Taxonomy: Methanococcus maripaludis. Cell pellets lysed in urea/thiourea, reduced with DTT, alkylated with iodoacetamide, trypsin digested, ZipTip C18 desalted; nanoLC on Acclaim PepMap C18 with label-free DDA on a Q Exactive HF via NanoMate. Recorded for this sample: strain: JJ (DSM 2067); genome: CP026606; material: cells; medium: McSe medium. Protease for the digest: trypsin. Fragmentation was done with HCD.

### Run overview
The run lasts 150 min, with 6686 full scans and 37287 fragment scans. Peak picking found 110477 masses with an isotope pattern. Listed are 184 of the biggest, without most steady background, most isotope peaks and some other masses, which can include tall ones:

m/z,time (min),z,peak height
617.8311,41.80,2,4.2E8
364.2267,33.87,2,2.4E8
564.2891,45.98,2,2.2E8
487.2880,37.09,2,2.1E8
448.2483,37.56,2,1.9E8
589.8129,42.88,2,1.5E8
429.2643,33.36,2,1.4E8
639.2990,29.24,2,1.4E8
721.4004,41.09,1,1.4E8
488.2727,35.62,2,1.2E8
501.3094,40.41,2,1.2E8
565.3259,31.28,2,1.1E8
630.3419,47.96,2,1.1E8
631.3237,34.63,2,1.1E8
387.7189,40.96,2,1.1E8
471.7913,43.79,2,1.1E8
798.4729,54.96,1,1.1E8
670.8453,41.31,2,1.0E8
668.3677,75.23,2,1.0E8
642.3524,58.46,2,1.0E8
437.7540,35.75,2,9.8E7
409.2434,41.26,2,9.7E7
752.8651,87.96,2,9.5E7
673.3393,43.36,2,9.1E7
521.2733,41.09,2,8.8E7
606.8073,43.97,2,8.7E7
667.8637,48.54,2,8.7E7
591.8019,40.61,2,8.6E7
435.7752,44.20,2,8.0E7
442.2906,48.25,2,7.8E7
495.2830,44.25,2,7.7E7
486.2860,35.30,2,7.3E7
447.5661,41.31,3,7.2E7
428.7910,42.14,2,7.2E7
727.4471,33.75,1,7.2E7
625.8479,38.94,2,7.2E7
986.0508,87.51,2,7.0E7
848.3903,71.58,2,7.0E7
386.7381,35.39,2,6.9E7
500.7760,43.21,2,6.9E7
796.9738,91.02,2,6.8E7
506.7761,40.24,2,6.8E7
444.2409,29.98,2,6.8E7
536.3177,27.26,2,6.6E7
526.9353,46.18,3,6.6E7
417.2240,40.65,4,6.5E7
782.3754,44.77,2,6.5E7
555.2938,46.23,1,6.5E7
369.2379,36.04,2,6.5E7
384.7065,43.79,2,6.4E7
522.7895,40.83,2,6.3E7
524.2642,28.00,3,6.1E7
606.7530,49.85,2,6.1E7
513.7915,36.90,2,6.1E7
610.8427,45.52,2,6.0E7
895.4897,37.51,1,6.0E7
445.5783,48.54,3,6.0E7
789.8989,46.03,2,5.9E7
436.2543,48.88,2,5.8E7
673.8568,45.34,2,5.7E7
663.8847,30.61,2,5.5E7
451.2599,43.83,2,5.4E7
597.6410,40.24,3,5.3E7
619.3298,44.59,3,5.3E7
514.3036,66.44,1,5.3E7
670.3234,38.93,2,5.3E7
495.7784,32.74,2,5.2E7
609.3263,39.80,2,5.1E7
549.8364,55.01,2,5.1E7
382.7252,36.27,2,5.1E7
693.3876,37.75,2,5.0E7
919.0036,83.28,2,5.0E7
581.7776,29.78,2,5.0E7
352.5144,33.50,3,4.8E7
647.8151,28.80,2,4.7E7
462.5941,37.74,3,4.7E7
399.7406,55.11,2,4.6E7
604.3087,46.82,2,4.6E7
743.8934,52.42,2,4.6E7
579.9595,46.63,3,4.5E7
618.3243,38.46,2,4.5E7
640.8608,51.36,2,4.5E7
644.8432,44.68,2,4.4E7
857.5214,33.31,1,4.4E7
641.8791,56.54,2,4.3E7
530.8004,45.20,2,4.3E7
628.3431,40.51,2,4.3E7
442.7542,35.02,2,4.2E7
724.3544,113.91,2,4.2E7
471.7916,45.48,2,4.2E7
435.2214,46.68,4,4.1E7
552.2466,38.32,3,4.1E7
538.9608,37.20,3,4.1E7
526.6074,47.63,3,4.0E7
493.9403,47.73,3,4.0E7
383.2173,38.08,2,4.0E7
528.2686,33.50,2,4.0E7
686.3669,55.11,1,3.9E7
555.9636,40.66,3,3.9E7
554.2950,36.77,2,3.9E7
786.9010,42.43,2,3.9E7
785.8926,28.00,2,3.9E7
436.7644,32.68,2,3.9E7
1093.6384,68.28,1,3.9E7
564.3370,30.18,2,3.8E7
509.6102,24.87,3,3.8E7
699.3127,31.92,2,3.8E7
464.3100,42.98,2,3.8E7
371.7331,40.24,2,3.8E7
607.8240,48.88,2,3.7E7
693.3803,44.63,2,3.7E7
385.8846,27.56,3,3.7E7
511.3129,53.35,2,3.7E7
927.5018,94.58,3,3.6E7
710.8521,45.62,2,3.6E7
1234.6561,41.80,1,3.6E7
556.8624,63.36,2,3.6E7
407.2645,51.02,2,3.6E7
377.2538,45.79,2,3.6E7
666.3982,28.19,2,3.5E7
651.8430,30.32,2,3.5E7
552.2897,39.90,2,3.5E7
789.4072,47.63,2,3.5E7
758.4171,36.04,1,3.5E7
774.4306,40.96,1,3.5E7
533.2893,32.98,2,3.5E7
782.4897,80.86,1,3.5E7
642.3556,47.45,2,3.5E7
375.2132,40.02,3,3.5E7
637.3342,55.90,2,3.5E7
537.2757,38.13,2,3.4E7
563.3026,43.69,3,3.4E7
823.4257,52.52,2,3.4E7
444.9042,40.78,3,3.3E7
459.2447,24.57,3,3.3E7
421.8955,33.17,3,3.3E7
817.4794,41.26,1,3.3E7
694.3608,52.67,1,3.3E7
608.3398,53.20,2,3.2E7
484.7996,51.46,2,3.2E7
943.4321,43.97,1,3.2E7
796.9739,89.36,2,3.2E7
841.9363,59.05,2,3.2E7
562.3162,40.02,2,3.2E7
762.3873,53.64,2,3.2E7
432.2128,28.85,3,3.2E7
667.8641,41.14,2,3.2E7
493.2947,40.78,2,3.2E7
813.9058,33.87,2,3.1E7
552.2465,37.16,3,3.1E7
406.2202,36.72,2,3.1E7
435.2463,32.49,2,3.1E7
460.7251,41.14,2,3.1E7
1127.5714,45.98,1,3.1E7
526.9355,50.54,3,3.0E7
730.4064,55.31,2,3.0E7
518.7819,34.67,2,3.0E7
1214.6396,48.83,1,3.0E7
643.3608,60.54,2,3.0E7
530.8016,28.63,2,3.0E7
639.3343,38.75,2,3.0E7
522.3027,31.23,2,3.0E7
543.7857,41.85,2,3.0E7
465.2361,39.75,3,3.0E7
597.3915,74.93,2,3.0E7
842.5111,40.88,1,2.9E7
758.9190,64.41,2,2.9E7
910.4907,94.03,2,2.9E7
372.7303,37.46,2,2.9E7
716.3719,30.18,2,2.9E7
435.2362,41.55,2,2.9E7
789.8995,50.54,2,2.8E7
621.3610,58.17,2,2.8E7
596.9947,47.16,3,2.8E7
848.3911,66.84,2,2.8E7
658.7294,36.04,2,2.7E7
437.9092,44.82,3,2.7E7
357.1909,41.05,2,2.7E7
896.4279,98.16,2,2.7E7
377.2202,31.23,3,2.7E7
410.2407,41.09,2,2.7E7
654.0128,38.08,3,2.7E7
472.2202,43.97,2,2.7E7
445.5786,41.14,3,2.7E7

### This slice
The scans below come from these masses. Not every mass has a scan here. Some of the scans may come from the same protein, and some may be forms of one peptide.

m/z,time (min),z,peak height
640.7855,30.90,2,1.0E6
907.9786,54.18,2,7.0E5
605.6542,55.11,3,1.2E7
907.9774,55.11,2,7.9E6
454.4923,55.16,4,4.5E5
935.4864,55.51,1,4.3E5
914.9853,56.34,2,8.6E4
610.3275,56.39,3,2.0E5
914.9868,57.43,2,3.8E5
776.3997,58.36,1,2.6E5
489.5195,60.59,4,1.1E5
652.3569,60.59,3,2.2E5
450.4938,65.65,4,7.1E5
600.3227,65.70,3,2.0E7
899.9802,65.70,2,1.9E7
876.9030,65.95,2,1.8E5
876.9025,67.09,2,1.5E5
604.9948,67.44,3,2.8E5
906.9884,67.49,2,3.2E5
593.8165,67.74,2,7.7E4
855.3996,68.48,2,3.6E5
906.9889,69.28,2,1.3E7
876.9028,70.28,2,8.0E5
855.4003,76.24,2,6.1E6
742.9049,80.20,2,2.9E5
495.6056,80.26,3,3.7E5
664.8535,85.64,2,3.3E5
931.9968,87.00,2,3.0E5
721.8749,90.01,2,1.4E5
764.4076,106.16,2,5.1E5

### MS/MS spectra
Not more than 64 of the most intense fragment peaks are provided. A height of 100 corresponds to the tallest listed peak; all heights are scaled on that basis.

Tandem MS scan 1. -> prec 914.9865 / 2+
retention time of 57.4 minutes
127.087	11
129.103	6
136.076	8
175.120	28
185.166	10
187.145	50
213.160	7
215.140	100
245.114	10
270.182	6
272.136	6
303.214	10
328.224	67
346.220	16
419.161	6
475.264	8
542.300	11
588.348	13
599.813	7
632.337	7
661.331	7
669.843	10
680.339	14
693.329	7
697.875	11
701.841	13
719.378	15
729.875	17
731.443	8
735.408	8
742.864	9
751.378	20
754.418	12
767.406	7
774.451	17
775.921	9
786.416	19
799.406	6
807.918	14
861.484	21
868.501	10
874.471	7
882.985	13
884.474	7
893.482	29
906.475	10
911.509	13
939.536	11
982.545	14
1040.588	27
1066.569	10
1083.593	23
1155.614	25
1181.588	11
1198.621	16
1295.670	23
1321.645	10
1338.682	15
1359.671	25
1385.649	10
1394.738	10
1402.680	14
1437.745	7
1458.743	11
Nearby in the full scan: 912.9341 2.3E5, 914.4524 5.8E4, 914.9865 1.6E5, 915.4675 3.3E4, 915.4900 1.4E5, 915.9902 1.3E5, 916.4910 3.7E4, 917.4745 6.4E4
Peak annotations: y1+ +R at 175.120; y2+ +K at 303.214; y6+ at 731.443; y7+ +H at 868.501; y8+ +A at 939.536; y9+ +T at 1040.588; y10+ +D at 1155.614; y12+ +GM[Oxidation] at 1359.671; y12++ at 680.339; y13+ +V at 1458.743; y13++ at 729.875; y14++ +I at 786.416; y12-CH4SO+ at 1295.670; y13-CH4SO+ at 1394.738; y13-CH4SO++ at 697.875; y14-CH4SO++ at 754.418; precursor-CH4SO++ at 882.985; precursor-NH3++ at 906.475; int(IVG) at 270.182; int(VGM[Oxidation]D) at 419.161
Likeliest peptide: [Carbamidomethyl]-TVIVGM[Oxidation]DTAHSVLEKR
Match probability: 65%
Runners-up: other (35%)

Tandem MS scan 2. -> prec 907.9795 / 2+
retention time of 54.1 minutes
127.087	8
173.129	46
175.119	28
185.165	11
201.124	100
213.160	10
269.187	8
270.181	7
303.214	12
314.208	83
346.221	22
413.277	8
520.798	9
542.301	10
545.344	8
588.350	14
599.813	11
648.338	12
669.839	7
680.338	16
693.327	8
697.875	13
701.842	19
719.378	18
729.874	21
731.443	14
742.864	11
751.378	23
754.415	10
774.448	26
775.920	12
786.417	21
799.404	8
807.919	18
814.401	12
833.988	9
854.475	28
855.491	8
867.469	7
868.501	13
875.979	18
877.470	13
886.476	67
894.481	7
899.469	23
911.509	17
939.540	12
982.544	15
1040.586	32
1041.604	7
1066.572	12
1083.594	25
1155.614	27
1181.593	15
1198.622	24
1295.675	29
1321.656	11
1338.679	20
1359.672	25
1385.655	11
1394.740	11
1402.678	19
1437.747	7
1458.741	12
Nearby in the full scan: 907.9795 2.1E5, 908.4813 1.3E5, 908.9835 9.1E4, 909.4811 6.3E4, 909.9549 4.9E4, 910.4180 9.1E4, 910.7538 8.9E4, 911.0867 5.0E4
Peak annotations: y1+ +R at 175.119; y2+ +K[Carbamyl] at 346.221; y4+ +LE at 588.350; y6+ +SV at 774.448; y7+ +H at 911.509; y8+ +A at 982.544; y9+ +T at 1083.594; y9++ at 542.301; y10+ +D at 1198.622; y10++ at 599.813; y12+ +GM[Oxidation] at 1402.678; y12++ at 701.842; y13++ +V at 751.378; y14++ +I at 807.919; b2+ +TV at 201.124; b3+ +I at 314.208; b4+ +V at 413.277; y7-NH3+ at 894.481; y9-NH3+ at 1066.572; y10-NH3+ at 1181.593; y12-CH4SO+ at 1338.679; y12-NH3+ at 1385.655; y12-CH4SO++ at 669.839; y12-NH3++ at 693.327; y13-CH4SO+ at 1437.747; y13-CH4SO++ at 719.378; y13-NH3++ at 742.864; y14-CH4SO++ at 775.920; y14-NH3++ at 799.404; a2+ at 173.129; precursor-CH4SO++ at 875.979; precursor-NH3++ at 899.469; int(VI-CO) at 185.165; int(VI) at 213.160; int(IVG) at 270.181
Likeliest peptide: TVIVGM[Oxidation]DTAHSVLEK[Carbamyl]R
Match probability: 80%
Runners-up: other (20%)

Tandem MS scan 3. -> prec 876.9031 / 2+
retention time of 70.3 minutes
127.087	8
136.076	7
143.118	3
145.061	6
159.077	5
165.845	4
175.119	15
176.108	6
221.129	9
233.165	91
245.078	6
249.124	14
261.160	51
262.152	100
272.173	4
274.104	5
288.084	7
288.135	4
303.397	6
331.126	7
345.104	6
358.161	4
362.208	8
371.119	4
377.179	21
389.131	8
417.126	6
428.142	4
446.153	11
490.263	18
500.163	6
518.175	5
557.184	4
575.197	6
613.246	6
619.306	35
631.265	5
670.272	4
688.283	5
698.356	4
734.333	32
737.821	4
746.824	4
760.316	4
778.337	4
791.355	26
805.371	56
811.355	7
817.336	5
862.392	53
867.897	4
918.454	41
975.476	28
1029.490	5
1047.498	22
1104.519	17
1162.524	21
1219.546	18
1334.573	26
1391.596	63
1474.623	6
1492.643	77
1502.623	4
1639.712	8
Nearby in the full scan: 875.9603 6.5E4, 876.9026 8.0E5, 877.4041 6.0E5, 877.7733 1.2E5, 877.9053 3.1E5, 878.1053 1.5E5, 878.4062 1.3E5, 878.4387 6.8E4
Peak annotations: y1+ +R at 175.119; y2+ +S at 262.152; y3+ +D at 377.179; y4+ +L at 490.263; y5+ +E at 619.306; y6+ +D at 734.333; y7+ +A at 805.371; y8+ +L at 918.454; y9+ +E at 1047.498; y10+ +D[Carbamidomethyl] at 1219.546; y11+ +D at 1334.573; y12+ +G at 1391.596; y13+ +T at 1492.643; y13++ at 746.824; y14+ +F at 1639.712; b2+ +IF at 261.160; b3+ +T at 362.208; y9-H2O+ at 1029.490; y13-H2O+ at 1474.623; y13-H2O++ at 737.821; y14-H2O++ at 811.355; b7-H2O+ at 817.336; a2+ at 233.165; precursor-H2O++ at 867.897; int(TG) at 159.077; int(FT-CO) at 221.129; int(DE) at 245.078; int(FT) at 249.124; int(TGD) at 274.104; int(DD[Carbamidomethyl]) at 288.084; int(GDD[Carbamidomethyl]) at 345.104; int(DEL) at 358.161; int(DD[Carbamidomethyl]E) at 417.126; int(TGDD[Carbamidomethyl]) at 446.153
Likeliest peptide: IFTGDD[Carbamidomethyl]ELADELDSR
Match probability: 30%
Runners-up: IFTGD[Carbamidomethyl]DELADELDSR (30%); IFTGDDELAD[Carbamidomethyl]ELDSR (5%); IFTGDDE[Carbamidomethyl]LADELDSR (5%); other (30%)

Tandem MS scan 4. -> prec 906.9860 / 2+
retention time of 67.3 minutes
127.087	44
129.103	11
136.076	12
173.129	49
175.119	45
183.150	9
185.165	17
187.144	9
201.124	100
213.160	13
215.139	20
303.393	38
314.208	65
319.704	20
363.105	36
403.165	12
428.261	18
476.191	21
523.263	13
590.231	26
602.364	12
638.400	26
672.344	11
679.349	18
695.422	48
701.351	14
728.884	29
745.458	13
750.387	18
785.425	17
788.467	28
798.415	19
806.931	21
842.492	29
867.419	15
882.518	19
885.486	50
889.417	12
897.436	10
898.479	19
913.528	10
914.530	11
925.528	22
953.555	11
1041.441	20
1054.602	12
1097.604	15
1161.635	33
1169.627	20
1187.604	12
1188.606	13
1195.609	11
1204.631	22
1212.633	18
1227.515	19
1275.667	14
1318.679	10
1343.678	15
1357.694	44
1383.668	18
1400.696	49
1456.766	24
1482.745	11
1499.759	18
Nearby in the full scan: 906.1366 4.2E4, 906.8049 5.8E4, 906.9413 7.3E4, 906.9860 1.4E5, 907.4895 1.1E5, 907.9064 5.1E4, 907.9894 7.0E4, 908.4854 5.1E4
Peak annotations: y1+ +R at 175.119; y4+ +LE[Carbamidomethyl]K at 602.364; y6+ +SV at 788.467; y7+ +H at 925.528; y9+ +TA at 1097.604; y10+ +D at 1212.633; y11+ +M at 1343.678; y11++ at 672.344; y12+ +G at 1400.696; y13+ +V at 1499.759; y13++ at 750.387; y14++ +I at 806.931; b2+ +TV at 201.124; b3+ +I at 314.208; y10-NH3+ at 1195.609; y12-NH3+ at 1383.668; y13-NH3+ at 1482.745; y14-NH3++ at 798.415; a2+ at 173.129; precursor-NH3++ at 898.479; int(VGMD) at 403.165
Likeliest peptide: TVIVGMDTAHSVLE[Carbamidomethyl]KR
Match probability: 40%
Runners-up: TVIVGMDTAHSVLEK[Carbamidomethyl]R (35%); other (25%)

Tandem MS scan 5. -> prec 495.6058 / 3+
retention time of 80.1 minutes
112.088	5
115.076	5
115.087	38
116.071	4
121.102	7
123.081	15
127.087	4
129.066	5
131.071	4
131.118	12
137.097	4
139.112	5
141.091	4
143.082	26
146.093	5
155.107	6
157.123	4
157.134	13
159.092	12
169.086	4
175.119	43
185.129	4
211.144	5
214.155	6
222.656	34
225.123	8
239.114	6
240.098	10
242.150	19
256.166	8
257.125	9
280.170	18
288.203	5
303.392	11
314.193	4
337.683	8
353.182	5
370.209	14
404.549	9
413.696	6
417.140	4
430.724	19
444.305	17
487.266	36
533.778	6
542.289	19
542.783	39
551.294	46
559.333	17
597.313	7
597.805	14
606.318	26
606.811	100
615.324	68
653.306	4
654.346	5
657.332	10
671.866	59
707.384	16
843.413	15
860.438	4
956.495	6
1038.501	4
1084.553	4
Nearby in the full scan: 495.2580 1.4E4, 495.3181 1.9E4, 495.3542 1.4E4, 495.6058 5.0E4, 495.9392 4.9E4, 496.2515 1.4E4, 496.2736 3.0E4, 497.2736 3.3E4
Peak annotations: y1+ +R at 175.119; y3+ +IR at 444.305; y3++ at 222.656; y4+ +D at 559.333; y4++ at 280.170; y5++ +D at 337.683; y6+ +W at 860.438; y6++ at 430.724; y7++ +L at 487.266; y8++ +Q at 551.294; y9++ +Q at 615.324; y10++ +I at 671.866; y11++ +A at 707.384; b2+ +AA at 143.082; b3+ +I at 256.166; y2-NH3+ at 314.193; y5-NH3+ at 657.332; y6-NH3+ at 843.413; y7-NH3+ at 956.495; y8-NH3+ at 1084.553; y8-H2O++ at 542.289; y8-NH3++ at 542.783; y9-H2O++ at 606.318; y9-NH3++ at 606.811; a2+ at 115.087; int(AI-CO) at 157.134; int(AI) at 185.129; int(IQ-CO) at 214.155; int(IQ) at 242.150; int(QQ) at 257.125; int(IQQ) at 370.209; int(WDD) at 417.140; imm(R-NH3) at 112.088; imm(W) at 159.092
Likeliest peptide: AAIQQLWDDIRR
Match probability: 99%

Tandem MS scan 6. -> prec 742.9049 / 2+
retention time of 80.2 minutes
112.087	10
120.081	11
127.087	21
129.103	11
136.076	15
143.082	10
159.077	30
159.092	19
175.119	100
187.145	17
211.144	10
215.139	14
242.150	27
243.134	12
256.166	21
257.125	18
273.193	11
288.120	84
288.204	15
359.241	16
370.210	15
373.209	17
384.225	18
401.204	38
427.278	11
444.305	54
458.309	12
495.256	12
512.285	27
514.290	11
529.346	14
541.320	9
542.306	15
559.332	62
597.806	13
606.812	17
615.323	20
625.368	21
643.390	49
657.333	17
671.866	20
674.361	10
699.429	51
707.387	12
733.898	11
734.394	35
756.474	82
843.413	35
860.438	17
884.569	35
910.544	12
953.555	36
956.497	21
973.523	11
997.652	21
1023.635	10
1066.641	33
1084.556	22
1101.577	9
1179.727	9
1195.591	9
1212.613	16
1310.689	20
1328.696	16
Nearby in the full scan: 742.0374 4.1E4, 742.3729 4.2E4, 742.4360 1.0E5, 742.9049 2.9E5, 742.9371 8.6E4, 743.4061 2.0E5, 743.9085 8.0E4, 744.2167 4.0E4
The same neutral mass as scan 5, at another charge and at about the same time. Recurring here: scan 5's b3+, y1+, y3+, y4+, y6+, y9++, y10++ and y11++.
Peak annotations: y1+ +R at 175.119; y3+ +IR at 444.305; y4+ +D at 559.332; y5+ +D at 674.361; y6+ +W at 860.438; y7+ +L at 973.523; y8+ +Q at 1101.577; y9++ +Q at 615.323; y10++ +I at 671.866; y11++ +A at 707.387; b2+ +AA at 143.082; b3+ +I at 256.166; b4+ +Q at 384.225; b5+ +Q at 512.285; b6+ +L at 625.368; b11+ at 1310.689; y3-NH3+ at 427.278; y4-H2O+ at 541.320; y4-NH3+ at 542.306; y5-NH3+ at 657.333; y6-NH3+ at 843.413; y7-NH3+ at 956.497; y8-NH3+ at 1084.556; y9-NH3+ at 1212.613; y9-NH3++ at 606.812; b5-NH3+ at 495.256; precursor-H2O++ at 733.898; precursor-NH3++ at 734.394; int(IQ) at 242.150; int(QQ) at 257.125; int(IQQ) at 370.210; imm(R-NH3) at 112.087; imm(W) at 159.092
Likeliest peptide: AAIQQLWDDIRR
Match probability: 99%

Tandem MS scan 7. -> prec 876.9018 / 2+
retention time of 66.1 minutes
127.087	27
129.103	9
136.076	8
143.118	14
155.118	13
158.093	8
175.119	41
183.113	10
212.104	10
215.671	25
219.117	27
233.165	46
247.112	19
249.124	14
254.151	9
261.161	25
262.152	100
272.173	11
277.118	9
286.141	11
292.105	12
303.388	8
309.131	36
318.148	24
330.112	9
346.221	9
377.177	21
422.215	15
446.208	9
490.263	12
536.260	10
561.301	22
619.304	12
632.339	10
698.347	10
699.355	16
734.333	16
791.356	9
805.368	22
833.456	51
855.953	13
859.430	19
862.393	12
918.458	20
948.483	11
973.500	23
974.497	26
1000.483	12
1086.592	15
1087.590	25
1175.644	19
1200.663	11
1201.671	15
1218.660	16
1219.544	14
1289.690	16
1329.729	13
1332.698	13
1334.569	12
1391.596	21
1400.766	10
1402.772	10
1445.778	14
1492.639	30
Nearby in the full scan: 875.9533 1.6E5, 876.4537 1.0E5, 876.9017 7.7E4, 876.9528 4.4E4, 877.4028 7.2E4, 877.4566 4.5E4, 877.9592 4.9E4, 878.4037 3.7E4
Peak annotations: y1+ +R at 175.119; y2+ +S at 262.152; y3+ +D at 377.177; y4+ +L at 490.263; y5+ +E at 619.304; y6+ +D at 734.333; y7+ +A at 805.368; y8+ +L at 918.458; y10+ +DE[Carbamidomethyl] at 1219.544; y11+ +D at 1334.569; y12+ +G at 1391.596; y13+ +T at 1492.639; b2+ +IF at 261.161; y1-NH3+ at 158.093; a2+ at 233.165
Likeliest peptide: IFTGDDE[Carbamidomethyl]LADELDSR
Match probability: 50%
Runners-up: IFTGDD[Carbamidomethyl]ELADELDSR (25%); other (25%)

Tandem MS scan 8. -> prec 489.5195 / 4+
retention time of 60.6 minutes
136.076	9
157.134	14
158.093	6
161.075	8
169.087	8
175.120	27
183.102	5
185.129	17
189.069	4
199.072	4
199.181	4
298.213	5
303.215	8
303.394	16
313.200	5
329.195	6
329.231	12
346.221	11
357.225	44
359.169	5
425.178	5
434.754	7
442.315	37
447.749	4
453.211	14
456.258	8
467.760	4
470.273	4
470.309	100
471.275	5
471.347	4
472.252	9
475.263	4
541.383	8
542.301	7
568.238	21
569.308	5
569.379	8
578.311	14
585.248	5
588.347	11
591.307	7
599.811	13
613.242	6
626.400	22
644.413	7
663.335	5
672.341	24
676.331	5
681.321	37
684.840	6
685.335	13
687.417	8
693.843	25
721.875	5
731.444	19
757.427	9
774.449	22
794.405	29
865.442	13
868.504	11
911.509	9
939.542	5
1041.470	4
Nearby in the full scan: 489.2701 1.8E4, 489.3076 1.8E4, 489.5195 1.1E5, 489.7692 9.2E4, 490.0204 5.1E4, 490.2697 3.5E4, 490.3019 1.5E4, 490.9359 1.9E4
Peak annotations: y1+ +R at 175.120; y2+ +K[Carbamyl] at 346.221; y3+ +E at 475.263; y4+ +L at 588.347; y5+ +V at 687.417; y6+ +S at 774.449; y7+ +H at 911.509; y7++ at 456.258; y9++ +TA at 542.301; y10++ +D at 599.811; y12++ +GM at 693.843; b3+ +RTV at 357.225; b4+ +I at 470.309; b5+ +V at 569.379; b6+ +G at 626.400; b11++ at 591.307; y1-NH3+ at 158.093; y2-NH3+ at 329.195; y7-NH3++ at 447.749; y12-H2O++ at 684.840; y12-NH3++ at 685.335; a3+ at 329.231; a4+ at 442.315; a5+ at 541.383; int(GM-CO) at 161.075; int(GM) at 189.069; int(DTAH) at 425.178
Likeliest peptide: RTVIVGMDTAHSVLEK[Carbamyl]R
Match probability: 90%

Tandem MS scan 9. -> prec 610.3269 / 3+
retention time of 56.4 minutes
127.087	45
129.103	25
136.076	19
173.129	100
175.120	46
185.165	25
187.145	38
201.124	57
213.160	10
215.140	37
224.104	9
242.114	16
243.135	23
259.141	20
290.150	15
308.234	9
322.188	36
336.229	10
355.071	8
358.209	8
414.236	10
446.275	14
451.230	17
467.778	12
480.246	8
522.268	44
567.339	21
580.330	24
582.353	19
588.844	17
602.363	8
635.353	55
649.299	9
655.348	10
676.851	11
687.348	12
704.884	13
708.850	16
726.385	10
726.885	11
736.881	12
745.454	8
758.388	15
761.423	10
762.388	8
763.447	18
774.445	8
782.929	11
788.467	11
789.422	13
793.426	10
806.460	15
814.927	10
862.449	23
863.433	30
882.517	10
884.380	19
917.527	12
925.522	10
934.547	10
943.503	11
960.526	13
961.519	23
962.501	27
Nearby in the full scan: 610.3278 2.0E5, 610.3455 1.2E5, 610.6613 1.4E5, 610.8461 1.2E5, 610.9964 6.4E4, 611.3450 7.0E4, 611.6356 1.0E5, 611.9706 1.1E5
Peak annotations: y1+ +R at 175.120; y4+ +LE[Carbamidomethyl]K at 602.363; y6+ +SV at 788.467; y7+ +H at 925.522; y12++ at 708.850; y13++ +V at 758.388; y14++ +I at 814.927; b2+ +TV at 201.124; y12-CH4SO++ at 676.851; y13-CH4SO++ at 726.385; y14-CH4SO++ at 782.929; a2+ at 173.129; y13-CH4SO++ iso1 at 726.885
Likeliest peptide: TVIVGM[Oxidation]DTAHSVLE[Carbamidomethyl]KR
Match probability: 20%
Runners-up: TVIVGM[Oxidation]DTAHSVLEK[Carbamidomethyl]R (20%); other (60%)

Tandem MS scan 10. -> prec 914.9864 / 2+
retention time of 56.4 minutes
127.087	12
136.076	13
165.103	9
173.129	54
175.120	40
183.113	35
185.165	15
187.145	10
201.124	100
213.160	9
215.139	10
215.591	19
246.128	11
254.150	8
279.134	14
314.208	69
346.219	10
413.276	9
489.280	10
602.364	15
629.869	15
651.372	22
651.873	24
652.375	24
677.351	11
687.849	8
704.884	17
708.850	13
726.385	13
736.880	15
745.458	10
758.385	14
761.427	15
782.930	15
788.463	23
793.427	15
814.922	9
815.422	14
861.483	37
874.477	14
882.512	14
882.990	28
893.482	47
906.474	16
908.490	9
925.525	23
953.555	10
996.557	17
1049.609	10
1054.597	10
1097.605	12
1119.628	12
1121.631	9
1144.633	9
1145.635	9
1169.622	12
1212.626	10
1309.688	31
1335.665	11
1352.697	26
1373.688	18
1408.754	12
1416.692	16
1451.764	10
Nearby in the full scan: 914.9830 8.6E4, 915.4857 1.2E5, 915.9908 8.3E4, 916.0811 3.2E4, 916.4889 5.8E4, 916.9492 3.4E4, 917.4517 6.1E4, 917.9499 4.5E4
Peak annotations: y1+ +R at 175.120; y3+ +E[Carbamidomethyl]K at 489.280; y4+ +L at 602.364; y6+ +SV at 788.463; y7+ +H at 925.525; y8+ +A at 996.557; y9+ +T at 1097.605; y10+ +D at 1212.626; y12+ +GM[Oxidation] at 1416.692; y12++ at 708.850; y13++ +V at 758.385; y14++ +I at 814.922; b2+ +TV at 201.124; b3+ +I at 314.208; b4+ +V at 413.276; y7-NH3+ at 908.490; y12-CH4SO+ at 1352.697; y13-CH4SO+ at 1451.764; y13-CH4SO++ at 726.385; y14-CH4SO++ at 782.930; b2-H2O+ at 183.113; a2+ at 173.129; precursor-CH4SO++ at 882.990; precursor-NH3++ at 906.474; int(VI-CO) at 185.165; int(VI) at 213.160; y14++ iso1 at 815.422
Likeliest peptide: TVIVGM[Oxidation]DTAHSVLE[Carbamidomethyl]KR
Match probability: 40%
Runners-up: TVIVGM[Oxidation]DTAHSVLEK[Carbamidomethyl]R (35%); other (25%)

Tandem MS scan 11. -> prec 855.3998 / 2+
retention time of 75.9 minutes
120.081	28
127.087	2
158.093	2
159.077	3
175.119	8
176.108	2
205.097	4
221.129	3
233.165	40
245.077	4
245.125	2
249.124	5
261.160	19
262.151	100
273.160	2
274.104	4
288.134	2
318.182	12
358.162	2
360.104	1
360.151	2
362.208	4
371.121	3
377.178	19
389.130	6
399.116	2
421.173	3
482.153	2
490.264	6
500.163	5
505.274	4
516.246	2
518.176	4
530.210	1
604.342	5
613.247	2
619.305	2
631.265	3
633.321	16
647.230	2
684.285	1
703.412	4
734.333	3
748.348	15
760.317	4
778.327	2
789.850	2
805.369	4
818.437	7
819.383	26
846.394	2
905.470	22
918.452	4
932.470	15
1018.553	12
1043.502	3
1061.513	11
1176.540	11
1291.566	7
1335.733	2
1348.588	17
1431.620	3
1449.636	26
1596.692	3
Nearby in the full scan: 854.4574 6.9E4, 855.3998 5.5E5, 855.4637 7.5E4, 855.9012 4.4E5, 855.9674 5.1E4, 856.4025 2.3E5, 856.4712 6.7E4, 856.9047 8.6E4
Peak annotations: y1+ +R at 175.119; y2+ +S at 262.151; y3+ +D at 377.178; y4+ +L at 490.264; y5+ +E[Methyl] at 633.321; y6+ +D at 748.348; y7+ +A at 819.383; y8+ +L at 932.470; y9+ +E at 1061.513; y10+ +D at 1176.540; y11+ +D at 1291.566; y12+ +G at 1348.588; y13+ +T at 1449.636; y14+ +F at 1596.692; b2+ +IF at 261.160; b3+ +T at 362.208; b7+ at 778.327; y1-NH3+ at 158.093; y2-NH3+ at 245.125; y3-NH3+ at 360.151; y9-H2O+ at 1043.502; y13-H2O+ at 1431.620; y14-H2O++ at 789.850; b5-H2O+ at 516.246; b7-H2O+ at 760.317; a2+ at 233.165; precursor-H2O++ at 846.394; int(TG) at 159.077; int(FT-CO) at 221.129; int(DE) at 245.077; int(FT) at 249.124; int(TGD) at 274.104; int(DEL) at 358.162; int(DDE) at 360.104; int(TGDD) at 389.130; int(FTGD) at 421.173; imm(F) at 120.081
Likeliest peptide: IFTGDDELADE[Methyl]LDSR
Match probability: 80%
Runners-up: IFTGDDELAD[Methyl]ELDSR (10%)

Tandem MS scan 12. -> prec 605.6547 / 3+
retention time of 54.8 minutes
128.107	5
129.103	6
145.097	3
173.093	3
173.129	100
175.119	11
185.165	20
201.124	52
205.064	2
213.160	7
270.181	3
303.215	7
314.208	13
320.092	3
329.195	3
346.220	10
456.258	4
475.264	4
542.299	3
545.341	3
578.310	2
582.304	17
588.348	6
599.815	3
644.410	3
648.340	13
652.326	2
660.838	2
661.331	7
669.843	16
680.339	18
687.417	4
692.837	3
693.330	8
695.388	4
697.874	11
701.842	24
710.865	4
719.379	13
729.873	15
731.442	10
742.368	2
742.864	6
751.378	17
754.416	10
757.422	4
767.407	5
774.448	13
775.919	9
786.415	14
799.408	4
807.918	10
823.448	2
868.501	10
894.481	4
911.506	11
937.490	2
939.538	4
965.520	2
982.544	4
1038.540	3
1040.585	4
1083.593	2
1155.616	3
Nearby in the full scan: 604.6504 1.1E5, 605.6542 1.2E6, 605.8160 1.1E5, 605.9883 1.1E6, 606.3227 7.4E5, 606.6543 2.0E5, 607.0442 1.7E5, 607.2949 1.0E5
Against scan 8, the neutral mass is about 140.11 Da lighter. The peaks in common include scan 8's y3+, y4+, y5+, y6+, y7+, y7++, y9++ and y10++.
Peak annotations: y1+ +R at 175.119; y2+ +K[Carbamyl] at 346.220; y3+ +E at 475.264; y4+ +L at 588.348; y5+ +V at 687.417; y6+ +S at 774.448; y7+ +H at 911.506; y7++ at 456.258; y8+ +A at 982.544; y9+ +T at 1083.593; y9++ at 542.299; y10++ +D at 599.815; y12++ +GM[Oxidation] at 701.842; y13++ +V at 751.378; y14++ +I at 807.918; b2+ +TV at 201.124; b3+ +I at 314.208; y2-NH3+ at 329.195; y6-NH3+ at 757.422; y7-NH3+ at 894.481; y8-NH3+ at 965.520; y12-CH4SO++ at 669.843; y12-H2O++ at 692.837; y12-NH3++ at 693.330; y13-CH4SO++ at 719.379; y13-H2O++ at 742.368; y13-NH3++ at 742.864; y14-CH4SO++ at 775.919; y14-NH3++ at 799.408; a2+ at 173.129; int(TA-CO) at 145.097; int(TA) at 173.093; int(VI-CO) at 185.165; int(GM[Oxidation]) at 205.064; int(VI) at 213.160; int(IVG) at 270.181; int(GM[Oxidation]D) at 320.092
Likeliest peptide: TVIVGM[Oxidation]DTAHSVLEK[Carbamyl]R
Match probability: 90%

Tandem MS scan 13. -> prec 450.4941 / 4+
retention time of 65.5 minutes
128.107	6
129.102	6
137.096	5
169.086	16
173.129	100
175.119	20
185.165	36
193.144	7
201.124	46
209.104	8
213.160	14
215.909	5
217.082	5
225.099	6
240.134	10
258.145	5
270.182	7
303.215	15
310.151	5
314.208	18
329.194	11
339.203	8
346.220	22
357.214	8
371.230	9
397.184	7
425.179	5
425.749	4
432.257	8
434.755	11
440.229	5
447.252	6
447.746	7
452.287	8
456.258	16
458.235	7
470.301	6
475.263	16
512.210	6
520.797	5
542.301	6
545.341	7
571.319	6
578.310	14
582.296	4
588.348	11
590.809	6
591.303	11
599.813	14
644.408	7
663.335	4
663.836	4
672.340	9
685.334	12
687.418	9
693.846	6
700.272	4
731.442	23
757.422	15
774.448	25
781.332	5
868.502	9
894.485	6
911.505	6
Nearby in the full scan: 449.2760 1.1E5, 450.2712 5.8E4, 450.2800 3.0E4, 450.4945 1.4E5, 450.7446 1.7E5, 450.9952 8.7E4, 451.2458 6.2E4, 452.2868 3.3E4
Compared with scan 12, this peptide measures about 15.99 Da lighter. Shared peaks include scan 12's y3+, y4+, y5+, y6+, y7+, y7++, y9++ and y10++. Moved by the same mass, divided by the ion's charge: scan 12's y12++ to 693.846.
Peak annotations: y1+ +R at 175.119; y2+ +K[Carbamyl] at 346.220; y3+ +E at 475.263; y4+ +L at 588.348; y5+ +V at 687.418; y6+ +S at 774.448; y7+ +H at 911.505; y7++ at 456.258; y9++ +TA at 542.301; y10++ +D at 599.813; y12++ +GM at 693.846; b2+ +TV at 201.124; b3+ +I at 314.208; b5+ +VG at 470.301; y2-NH3+ at 329.194; y3-NH3+ at 458.235; y4-NH3+ at 571.319; y6-NH3+ at 757.422; y7-NH3+ at 894.485; y7-H2O++ at 447.252; y7-NH3++ at 447.746; y10-H2O++ at 590.809; y10-NH3++ at 591.303; y12-NH3++ at 685.334; b5-H2O+ at 452.287; a2+ at 173.129; int(VI-CO) at 185.165; int(AH) at 209.104; int(VI) at 213.160; int(DT) at 217.082; int(HS) at 225.099; int(IVG) at 270.182; int(TAH) at 310.151; int(TAHS) at 397.184; int(DTAH) at 425.179
Likeliest peptide: TVIVGMDTAHSVLEK[Carbamyl]R
Match probability: 90%

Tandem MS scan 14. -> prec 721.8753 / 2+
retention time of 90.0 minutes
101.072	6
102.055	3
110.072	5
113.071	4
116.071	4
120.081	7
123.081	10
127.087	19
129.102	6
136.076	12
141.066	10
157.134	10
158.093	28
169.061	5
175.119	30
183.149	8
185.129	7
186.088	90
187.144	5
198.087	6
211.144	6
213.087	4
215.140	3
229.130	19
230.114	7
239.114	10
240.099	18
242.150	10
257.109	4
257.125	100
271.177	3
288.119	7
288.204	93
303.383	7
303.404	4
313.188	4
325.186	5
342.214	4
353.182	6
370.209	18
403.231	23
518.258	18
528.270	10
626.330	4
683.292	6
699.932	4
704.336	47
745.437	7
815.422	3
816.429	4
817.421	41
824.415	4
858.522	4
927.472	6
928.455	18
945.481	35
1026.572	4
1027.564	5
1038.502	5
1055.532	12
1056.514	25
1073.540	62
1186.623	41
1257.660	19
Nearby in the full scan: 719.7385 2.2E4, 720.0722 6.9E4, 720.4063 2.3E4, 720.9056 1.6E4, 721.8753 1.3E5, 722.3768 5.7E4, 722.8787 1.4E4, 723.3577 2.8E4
Peak annotations: y1+ +R at 175.119; y2+ +I at 288.204; y3+ +D at 403.231; y4+ +D at 518.258; y5+ +W at 704.336; y6+ +L at 817.421; y7+ +Q at 945.481; y8+ +Q at 1073.540; y9+ +I at 1186.623; y10+ +A at 1257.660; b2+ +NA at 186.088; b3+ +A at 257.125; b4+ +I at 370.209; b6+ +QQ at 626.330; y2-NH3+ at 271.177; y7-H2O+ at 927.472; y7-NH3+ at 928.455; y8-H2O+ at 1055.532; y8-NH3+ at 1056.514; y8-H2O++ at 528.270; b2-NH3+ at 169.061; b3-H2O+ at 239.114; b3-NH3+ at 240.099; b4-NH3+ at 353.182; a2+ at 158.093; a3+ at 229.130; a4+ at 342.214; int(AI-CO) at 157.134; int(AI) at 185.129; int(IQ) at 242.150; int(AIQ) at 313.188; imm(Q) at 101.072
Likeliest peptide: NAAIQQLWDDIR
Match probability: 99%

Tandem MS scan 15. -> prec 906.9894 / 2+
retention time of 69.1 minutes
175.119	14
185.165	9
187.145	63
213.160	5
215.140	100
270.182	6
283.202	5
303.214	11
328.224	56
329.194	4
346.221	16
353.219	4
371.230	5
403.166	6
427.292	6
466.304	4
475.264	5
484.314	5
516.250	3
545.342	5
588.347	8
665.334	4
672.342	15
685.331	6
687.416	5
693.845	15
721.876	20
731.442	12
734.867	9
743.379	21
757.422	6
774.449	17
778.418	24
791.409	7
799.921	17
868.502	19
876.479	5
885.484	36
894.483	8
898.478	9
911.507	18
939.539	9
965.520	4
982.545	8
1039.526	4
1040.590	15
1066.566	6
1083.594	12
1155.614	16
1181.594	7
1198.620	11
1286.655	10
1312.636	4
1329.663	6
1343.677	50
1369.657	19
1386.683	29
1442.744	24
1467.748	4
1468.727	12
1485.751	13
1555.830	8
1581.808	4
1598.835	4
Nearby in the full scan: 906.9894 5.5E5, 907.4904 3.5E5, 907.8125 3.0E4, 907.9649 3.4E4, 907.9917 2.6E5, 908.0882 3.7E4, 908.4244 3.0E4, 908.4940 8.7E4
Peak annotations: y1+ +R at 175.119; y2+ +K at 303.214; y4+ +LE at 545.342; y6+ +SV at 731.442; y7+ +H at 868.502; y8+ +A at 939.539; y9+ +T at 1040.590; y10+ +D at 1155.614; y11+ +M at 1286.655; y12+ +G at 1343.677; y12++ at 672.342; y13+ +V at 1442.744; y13++ at 721.876; y14+ +I at 1555.830; y14++ at 778.418; b3+ +[Carbamidomethyl]-TVI at 371.230; b3-H2O+ at 353.219; precursor-NH3++ at 898.478; int(IVG) at 270.182; int(VGMD) at 403.166
Likeliest peptide: [Carbamidomethyl]-TVIVGMDTAHSVLEKR
Match probability: 60%
Runners-up: other (40%)

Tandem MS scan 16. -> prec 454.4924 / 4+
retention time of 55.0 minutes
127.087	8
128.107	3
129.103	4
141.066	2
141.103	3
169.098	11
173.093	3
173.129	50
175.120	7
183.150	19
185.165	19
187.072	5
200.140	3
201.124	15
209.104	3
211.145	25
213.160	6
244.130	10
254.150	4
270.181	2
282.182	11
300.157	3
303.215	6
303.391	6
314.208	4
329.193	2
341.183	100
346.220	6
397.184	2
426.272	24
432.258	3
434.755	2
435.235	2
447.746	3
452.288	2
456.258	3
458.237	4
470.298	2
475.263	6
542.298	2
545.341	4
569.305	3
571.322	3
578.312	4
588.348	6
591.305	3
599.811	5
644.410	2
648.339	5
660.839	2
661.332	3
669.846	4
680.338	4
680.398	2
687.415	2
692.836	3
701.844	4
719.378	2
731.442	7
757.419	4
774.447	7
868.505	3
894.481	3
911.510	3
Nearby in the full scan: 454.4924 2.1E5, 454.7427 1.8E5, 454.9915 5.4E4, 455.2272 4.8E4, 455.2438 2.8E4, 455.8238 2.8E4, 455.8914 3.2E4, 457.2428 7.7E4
Same neutral mass as scan 12, in a different charge state and at about the same time. The peaks in common include scan 12's y4+, y5+, y6+, y7+, y7++, y9++, y10++ and y12++.
Peak annotations: y1+ +R at 175.120; y2+ +K[Carbamyl] at 346.220; y3+ +E at 475.263; y4+ +L at 588.348; y5+ +V at 687.415; y6+ +S at 774.447; y7+ +H at 911.510; y7++ at 456.258; y9++ +TA at 542.298; y10++ +D at 599.811; y12++ +GM[Oxidation] at 701.844; b2+ +TV at 201.124; b3+ +I at 314.208; b5+ +VG at 470.298; y2-NH3+ at 329.193; y3-NH3+ at 458.237; y4-NH3+ at 571.322; y6-NH3+ at 757.419; y7-NH3+ at 894.481; y7-NH3++ at 447.746; y10-NH3++ at 591.305; y12-CH4SO++ at 669.846; y12-H2O++ at 692.836; b5-H2O+ at 452.288; a2+ at 173.129; int(IVG) at 270.181; int(TAHS) at 397.184
Likeliest peptide: TVIVGM[Oxidation]DTAHSVLEK[Carbamyl]R
Match probability: 90%

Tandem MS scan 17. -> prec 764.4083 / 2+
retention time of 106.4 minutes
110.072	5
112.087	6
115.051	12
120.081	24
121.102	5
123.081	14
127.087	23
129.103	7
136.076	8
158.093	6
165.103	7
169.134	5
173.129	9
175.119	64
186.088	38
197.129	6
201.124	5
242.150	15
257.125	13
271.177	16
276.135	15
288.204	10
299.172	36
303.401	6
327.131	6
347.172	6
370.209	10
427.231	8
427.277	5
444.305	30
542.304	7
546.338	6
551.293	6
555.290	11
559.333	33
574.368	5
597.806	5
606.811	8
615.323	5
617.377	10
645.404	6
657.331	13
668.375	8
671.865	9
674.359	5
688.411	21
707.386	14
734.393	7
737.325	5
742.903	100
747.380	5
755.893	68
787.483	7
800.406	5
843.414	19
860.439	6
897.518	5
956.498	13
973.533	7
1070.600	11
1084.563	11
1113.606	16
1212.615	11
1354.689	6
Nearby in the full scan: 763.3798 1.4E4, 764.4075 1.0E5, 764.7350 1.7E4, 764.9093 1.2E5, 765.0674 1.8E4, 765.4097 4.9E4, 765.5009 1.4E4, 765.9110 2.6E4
Relative to scan 5, the neutral mass is about 43.01 Da heavier. Recurring here: that scan's y1+, y3+, y4+, y6+, y8++, y9++, y10++ and y11++. Moved by the same mass: that scan's b2+ to 186.088, b3+ to 299.172.
Peak annotations: y1+ +R at 175.119; y3+ +IR at 444.305; y4+ +D at 559.333; y5+ +D at 674.359; y6+ +W at 860.439; y7+ +L at 973.533; y8++ +Q at 551.293; y9++ +Q at 615.323; y10++ +I at 671.865; y11++ +A at 707.386; b1+ +[Carbamyl]-A at 115.051; b2+ +A at 186.088; b3+ +I at 299.172; b4+ +Q at 427.231; b5+ +Q at 555.290; b6+ +L at 668.375; y3-NH3+ at 427.277; y4-NH3+ at 542.304; y5-NH3+ at 657.331; y6-NH3+ at 843.414; y7-NH3+ at 956.498; y8-NH3+ at 1084.563; y9-NH3+ at 1212.615; y9-NH3++ at 606.811; a2+ at 158.093; a3+ at 271.177; precursor-NH3++ at 755.893; int(IQ) at 242.150; int(QQ) at 257.125; int(IQQ) at 370.209; imm(R-NH3) at 112.087
Likeliest peptide: [Carbamyl]-AAIQQLWDDIRR
Match probability: 90%

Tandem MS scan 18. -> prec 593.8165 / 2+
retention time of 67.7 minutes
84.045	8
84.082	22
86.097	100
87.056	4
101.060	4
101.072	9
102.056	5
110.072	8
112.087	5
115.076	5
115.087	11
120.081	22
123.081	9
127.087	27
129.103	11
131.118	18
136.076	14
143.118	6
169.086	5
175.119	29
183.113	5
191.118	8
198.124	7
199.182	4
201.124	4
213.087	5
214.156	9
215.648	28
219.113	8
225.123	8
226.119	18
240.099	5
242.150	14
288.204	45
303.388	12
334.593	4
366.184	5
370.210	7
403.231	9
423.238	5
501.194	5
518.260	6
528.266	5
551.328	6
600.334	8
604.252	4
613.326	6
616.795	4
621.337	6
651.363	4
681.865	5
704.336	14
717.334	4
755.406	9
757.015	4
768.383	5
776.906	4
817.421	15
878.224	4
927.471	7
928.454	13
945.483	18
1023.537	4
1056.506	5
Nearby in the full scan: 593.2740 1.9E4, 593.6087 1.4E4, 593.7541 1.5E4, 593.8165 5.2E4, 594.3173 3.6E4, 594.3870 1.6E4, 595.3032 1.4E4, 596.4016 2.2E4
Relative to scan 14, this peptide measures about 256.12 Da lighter. Shared peaks include that scan's y1+, y2+, y3+, y4+, y5+, y6+ and y7+. Shifted by that mass: scan 14's b6+ to 370.210 (b3+ here).
Peak annotations: y1+ +R at 175.119; y2+ +I at 288.204; y3+ +D at 403.231; y4+ +D at 518.260; y5+ +W at 704.336; y6+ +L at 817.421; y7+ +Q at 945.483; b2+ +IQ at 242.150; b3+ +Q at 370.210; y7-H2O+ at 927.471; y7-NH3+ at 928.454; y8-NH3+ at 1056.506; y8-H2O++ at 528.266; b2-NH3+ at 225.123; b5-H2O+ at 651.363; a2+ at 214.156; imm(Q-NH3) at 84.045; imm(L/I) at 86.097; imm(Q) at 101.072; imm(R-NH3) at 112.087
Likeliest peptide: IQQLWDDIR
Match probability: 99%

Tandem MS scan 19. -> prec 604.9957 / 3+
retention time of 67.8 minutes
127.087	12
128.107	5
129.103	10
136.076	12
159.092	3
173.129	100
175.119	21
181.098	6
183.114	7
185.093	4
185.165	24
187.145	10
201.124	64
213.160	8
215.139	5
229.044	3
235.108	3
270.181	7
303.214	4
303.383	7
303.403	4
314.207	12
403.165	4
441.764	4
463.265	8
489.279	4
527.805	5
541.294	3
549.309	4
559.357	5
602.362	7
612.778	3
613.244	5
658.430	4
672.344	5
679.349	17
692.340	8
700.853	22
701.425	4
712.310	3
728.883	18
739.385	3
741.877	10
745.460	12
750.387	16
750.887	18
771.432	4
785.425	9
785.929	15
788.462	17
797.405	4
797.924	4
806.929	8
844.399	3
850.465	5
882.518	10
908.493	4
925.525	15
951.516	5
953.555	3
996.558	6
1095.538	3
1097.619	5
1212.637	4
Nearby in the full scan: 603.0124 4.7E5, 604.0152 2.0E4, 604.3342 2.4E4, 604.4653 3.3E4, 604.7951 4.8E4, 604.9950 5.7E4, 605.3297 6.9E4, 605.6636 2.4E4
Relative to scan 13, this peptide measures about 14.02 Da heavier. Recurring here: that scan's b2+, b3+ and y1+. Moved by the same mass: scan 13's y3+ to 489.279, y4+ to 602.362, y5+ to 701.425, y6+ to 788.462, y7+ to 925.525.
Peak annotations: y1+ +R at 175.119; y2+ +K at 303.214; y3+ +E[Carbamidomethyl] at 489.279; y4+ +L at 602.362; y5+ +V at 701.425; y6+ +S at 788.462; y7+ +H at 925.525; y7++ at 463.265; y8+ +A at 996.558; y9++ +T at 549.309; y10+ +D at 1212.637; y11++ +M at 672.344; y12++ +G at 700.853; y13++ +V at 750.387; y14++ +I at 806.929; b2+ +TV at 201.124; b3+ +I at 314.207; y6-NH3+ at 771.432; y7-NH3+ at 908.493; y12-NH3++ at 692.340; y13-NH3++ at 741.877; y14-H2O++ at 797.924; b2-H2O+ at 183.114; a2+ at 173.129; int(VI-CO) at 185.165; int(VI) at 213.160; int(IVG) at 270.181; int(VGMD) at 403.165; y13++ iso1 at 750.887
Likeliest peptide: TVIVGMDTAHSVLE[Carbamidomethyl]KR
Match probability: 85%
Runners-up: TVIVGMDTAHSVLEK[Carbamidomethyl]R (5%)

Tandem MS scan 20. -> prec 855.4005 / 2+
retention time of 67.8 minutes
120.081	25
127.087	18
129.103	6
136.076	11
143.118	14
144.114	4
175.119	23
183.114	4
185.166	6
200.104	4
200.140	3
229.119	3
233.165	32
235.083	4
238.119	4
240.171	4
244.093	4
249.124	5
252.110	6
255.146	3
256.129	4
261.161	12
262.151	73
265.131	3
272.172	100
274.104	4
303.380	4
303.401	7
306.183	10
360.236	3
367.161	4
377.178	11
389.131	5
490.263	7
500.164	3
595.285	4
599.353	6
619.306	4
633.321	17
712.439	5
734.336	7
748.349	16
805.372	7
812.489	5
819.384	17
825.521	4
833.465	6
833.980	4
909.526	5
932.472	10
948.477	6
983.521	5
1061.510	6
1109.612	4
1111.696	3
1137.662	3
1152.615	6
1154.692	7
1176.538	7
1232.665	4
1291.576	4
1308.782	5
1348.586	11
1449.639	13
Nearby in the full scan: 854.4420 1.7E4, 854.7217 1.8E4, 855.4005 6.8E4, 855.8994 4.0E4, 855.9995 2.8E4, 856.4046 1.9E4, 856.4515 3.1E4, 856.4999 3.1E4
Peak annotations: y1+ +R at 175.119; y2+ +S at 262.151; y3+ +D at 377.178; y4+ +L at 490.263; y5+ +E[Methyl] at 633.321; y6+ +D at 748.349; y7+ +A at 819.384; y8+ +L at 932.472; y9+ +E at 1061.510; y10+ +D at 1176.538; y11+ +D at 1291.576; y12+ +G at 1348.586; y13+ +T at 1449.639; b2+ +IF at 261.161; a2+ at 233.165; int(LD) at 229.119; int(FT) at 249.124; int(TGD) at 274.104; int(TGDD) at 389.131; imm(F) at 120.081
Likeliest peptide: IFTGDDELADE[Methyl]LDSR
Match probability: 75%
Runners-up: IFTGDDELAD[Methyl]ELDSR (10%)

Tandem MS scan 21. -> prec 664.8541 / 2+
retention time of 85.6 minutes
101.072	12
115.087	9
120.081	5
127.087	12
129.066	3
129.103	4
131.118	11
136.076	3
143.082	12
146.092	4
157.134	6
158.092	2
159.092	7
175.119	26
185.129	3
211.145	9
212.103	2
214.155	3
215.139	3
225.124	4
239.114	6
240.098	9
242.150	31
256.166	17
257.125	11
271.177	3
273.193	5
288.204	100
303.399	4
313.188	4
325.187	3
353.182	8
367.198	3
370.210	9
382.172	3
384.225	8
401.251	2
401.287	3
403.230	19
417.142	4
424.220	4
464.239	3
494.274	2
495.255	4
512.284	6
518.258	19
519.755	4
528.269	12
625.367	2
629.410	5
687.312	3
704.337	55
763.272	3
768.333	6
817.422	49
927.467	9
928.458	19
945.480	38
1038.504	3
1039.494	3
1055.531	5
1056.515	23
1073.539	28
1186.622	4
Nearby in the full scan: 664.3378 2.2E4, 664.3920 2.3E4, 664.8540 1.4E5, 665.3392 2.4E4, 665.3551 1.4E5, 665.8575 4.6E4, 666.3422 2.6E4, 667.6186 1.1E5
Against scan 14, this peptide measures about 114.04 Da lighter. Shared peaks include that scan's y2+, y3+, y4+, y5+, y6+, y7+, y8+ and y9+. Moved by the same mass: scan 14's b3+ to 143.082 (b2+ here), b4+ to 256.166 (b3+ here), b6+ to 512.284 (b5+ here).
Peak annotations: y1+ +R at 175.119; y2+ +I at 288.204; y3+ +D at 403.230; y4+ +D at 518.258; y5+ +W at 704.337; y6+ +L at 817.422; y7+ +Q at 945.480; y8+ +Q at 1073.539; y9+ +I at 1186.622; b2+ +AA at 143.082; b3+ +I at 256.166; b4+ +Q at 384.225; b5+ +Q at 512.284; b6+ +L at 625.367; y1-NH3+ at 158.092; y2-NH3+ at 271.177; y5-NH3+ at 687.312; y7-H2O+ at 927.467; y7-NH3+ at 928.458; y7-H2O++ at 464.239; y8-H2O+ at 1055.531; y8-NH3+ at 1056.515; y8-H2O++ at 528.269; b4-NH3+ at 367.198; b5-H2O+ at 494.274; b5-NH3+ at 495.255; a2+ at 115.087; int(AI-CO) at 157.134; int(AI) at 185.129; int(IQ-CO) at 214.155; int(IQ) at 242.150; int(QQ) at 257.125; int(AIQ) at 313.188; int(IQQ) at 370.210; int(WDD) at 417.142; imm(Q) at 101.072; imm(W) at 159.092
Likeliest peptide: AAIQQLWDDIR
Match probability: 99%

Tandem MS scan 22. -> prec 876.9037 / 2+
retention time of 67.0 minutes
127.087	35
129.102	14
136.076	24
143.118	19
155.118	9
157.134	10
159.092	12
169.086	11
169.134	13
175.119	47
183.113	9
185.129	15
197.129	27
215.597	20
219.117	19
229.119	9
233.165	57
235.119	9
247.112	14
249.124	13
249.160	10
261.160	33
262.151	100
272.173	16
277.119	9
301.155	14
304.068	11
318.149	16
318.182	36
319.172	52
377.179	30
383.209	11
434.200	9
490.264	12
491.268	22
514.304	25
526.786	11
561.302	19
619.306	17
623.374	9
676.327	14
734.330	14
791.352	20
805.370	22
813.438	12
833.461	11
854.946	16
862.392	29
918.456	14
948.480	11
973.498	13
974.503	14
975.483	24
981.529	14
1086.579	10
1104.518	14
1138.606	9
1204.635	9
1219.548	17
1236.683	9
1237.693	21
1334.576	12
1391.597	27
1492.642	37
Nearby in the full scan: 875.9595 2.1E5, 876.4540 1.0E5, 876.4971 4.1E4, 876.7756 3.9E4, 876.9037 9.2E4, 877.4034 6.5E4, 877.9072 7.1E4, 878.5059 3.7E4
Peak annotations: y1+ +R at 175.119; y2+ +S at 262.151; y3+ +D at 377.179; y4+ +L at 490.264; y5+ +E at 619.306; y6+ +D at 734.330; y7+ +A at 805.370; y8+ +L at 918.456; y9+ +E[Carbamidomethyl] at 1104.518; y10+ +D at 1219.548; y11+ +D at 1334.576; y12+ +G at 1391.597; y13+ +T at 1492.642; b2+ +IF at 261.160; a2+ at 233.165
Likeliest peptide: IFTGDDE[Carbamidomethyl]LADELDSR
Match probability: 40%
Runners-up: IFTGDDELADE[Carbamidomethyl]LDSR (20%); IFTGDDELAD[Carbamidomethyl]ELDSR (10%); other (30%)

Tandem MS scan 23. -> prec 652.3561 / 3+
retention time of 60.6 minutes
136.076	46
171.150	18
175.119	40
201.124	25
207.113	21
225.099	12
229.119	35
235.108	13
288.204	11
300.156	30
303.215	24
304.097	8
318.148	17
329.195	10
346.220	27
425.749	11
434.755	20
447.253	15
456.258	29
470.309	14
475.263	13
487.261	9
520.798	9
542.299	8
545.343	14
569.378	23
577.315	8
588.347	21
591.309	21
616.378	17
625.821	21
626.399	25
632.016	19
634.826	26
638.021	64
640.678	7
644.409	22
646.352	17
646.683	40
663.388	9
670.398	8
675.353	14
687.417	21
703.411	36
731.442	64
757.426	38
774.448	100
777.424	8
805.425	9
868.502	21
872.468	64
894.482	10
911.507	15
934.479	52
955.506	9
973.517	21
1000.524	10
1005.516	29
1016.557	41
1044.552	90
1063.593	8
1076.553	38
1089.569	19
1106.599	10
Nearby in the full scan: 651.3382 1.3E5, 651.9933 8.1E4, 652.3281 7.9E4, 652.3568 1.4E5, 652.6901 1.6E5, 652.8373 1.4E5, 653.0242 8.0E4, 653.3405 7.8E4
Same neutral mass as scan 8, in a different charge state and at about the same time. The peaks in common include scan 8's y2+, y3+, y4+, y5+, y6+, y7+, y7++ and y9++.
Peak annotations: y1+ +R at 175.119; y2+ +K[Carbamyl] at 346.220; y3+ +E at 475.263; y4+ +L at 588.347; y5+ +V at 687.417; y6+ +S at 774.448; y7+ +H at 911.507; y7++ at 456.258; y9++ +TA at 542.299; b4+ at 470.309; b5+ +V at 569.378; b6+ +G at 626.399; b8+ +MD at 872.468; b9+ +T at 973.517; b9++ at 487.261; b10+ +A at 1044.552; b11++ +H at 591.309; b12++ +S at 634.826; b15++ +VLE at 805.425; y2-NH3+ at 329.195; y7-NH3+ at 894.482; y7-H2O++ at 447.253; b9-H2O+ at 955.506; b12-H2O++ at 625.821; b13-H2O++ at 675.353; a10+ at 1016.557; precursor-H2O+++ at 646.352; precursor-NH3+++ at 646.683; int(TV) at 201.124; int(HS) at 225.099; int(GMD) at 304.097
Likeliest peptide: RTVIVGMDTAHSVLEK[Carbamyl]R
Match probability: 90%

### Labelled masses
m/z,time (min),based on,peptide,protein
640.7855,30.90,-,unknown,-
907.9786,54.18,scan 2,TVIVGM[Oxidation]DTAHSVLEK[Carbamyl]R (uncertain),"mcrA, if the peptide is right"
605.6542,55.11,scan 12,TVIVGM[Oxidation]DTAHSVLEK[Carbamyl]R,mcrA
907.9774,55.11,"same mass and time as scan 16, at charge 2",TVIVGM[Oxidation]DTAHSVLEK[Carbamyl]R,mcrA
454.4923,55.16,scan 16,TVIVGM[Oxidation]DTAHSVLEK[Carbamyl]R,mcrA
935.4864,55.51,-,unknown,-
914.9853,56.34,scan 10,TVIVGM[Oxidation]DTAHSVLE[Carbamidomethyl]KR (only a guess),"mcrA, if the peptide is right"
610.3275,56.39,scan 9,TVIVGM[Oxidation]DTAHSVLE[Carbamidomethyl]KR (only a guess),"mcrA, if the peptide is right"
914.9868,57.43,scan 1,[Carbamidomethyl]-TVIVGM[Oxidation]DTAHSVLEKR (uncertain),"mcrA, if the peptide is right"
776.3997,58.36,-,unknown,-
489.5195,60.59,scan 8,RTVIVGMDTAHSVLEK[Carbamyl]R,mcrA
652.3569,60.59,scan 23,RTVIVGMDTAHSVLEK[Carbamyl]R,mcrA
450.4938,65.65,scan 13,TVIVGMDTAHSVLEK[Carbamyl]R,mcrA
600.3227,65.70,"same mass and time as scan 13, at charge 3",TVIVGMDTAHSVLEK[Carbamyl]R,mcrA
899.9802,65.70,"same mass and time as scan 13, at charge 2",TVIVGMDTAHSVLEK[Carbamyl]R,mcrA
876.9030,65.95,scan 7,IFTGDDE[Carbamidomethyl]LADELDSR (uncertain),"mcrA, if the peptide is right"
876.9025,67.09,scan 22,IFTGDDE[Carbamidomethyl]LADELDSR (only a guess),"mcrA, if the peptide is right"
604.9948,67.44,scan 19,TVIVGMDTAHSVLE[Carbamidomethyl]KR (site uncertain),mcrA
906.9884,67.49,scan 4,TVIVGMDTAHSVLE[Carbamidomethyl]KR (only a guess),"mcrA, if the peptide is right"
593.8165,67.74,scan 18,IQQLWDDIR,mcrA
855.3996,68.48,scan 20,IFTGDDELADE[Methyl]LDSR (site uncertain),mcrA
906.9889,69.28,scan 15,[Carbamidomethyl]-TVIVGMDTAHSVLEKR (uncertain),"mcrA, if the peptide is right"
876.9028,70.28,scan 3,IFTGDD[Carbamidomethyl]ELADELDSR (only a guess),"mcrA, if the peptide is right"
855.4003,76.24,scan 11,IFTGDDELADE[Methyl]LDSR (site uncertain),mcrA
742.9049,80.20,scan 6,AAIQQLWDDIRR,mcrA
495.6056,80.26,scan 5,AAIQQLWDDIRR,mcrA
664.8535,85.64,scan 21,AAIQQLWDDIR,mcrA
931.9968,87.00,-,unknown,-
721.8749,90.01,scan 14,NAAIQQLWDDIR,mcrA
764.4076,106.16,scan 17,[Carbamyl]-AAIQQLWDDIRR,mcrA

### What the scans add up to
- Scans 5, 6, 8, 11, 12, 13, 14, 16, 17, 18, 19, 20, 21 and 23: 7 peptides of Methyl-coenzyme M reductase subunit alpha (mcrA, A0A7J9PKB0). These scans cover residues 95-123 and 169-183 of its 553 residues. Scans 1, 2, 3, 4, 7, 9, 10, 15 and 22 may belong here too.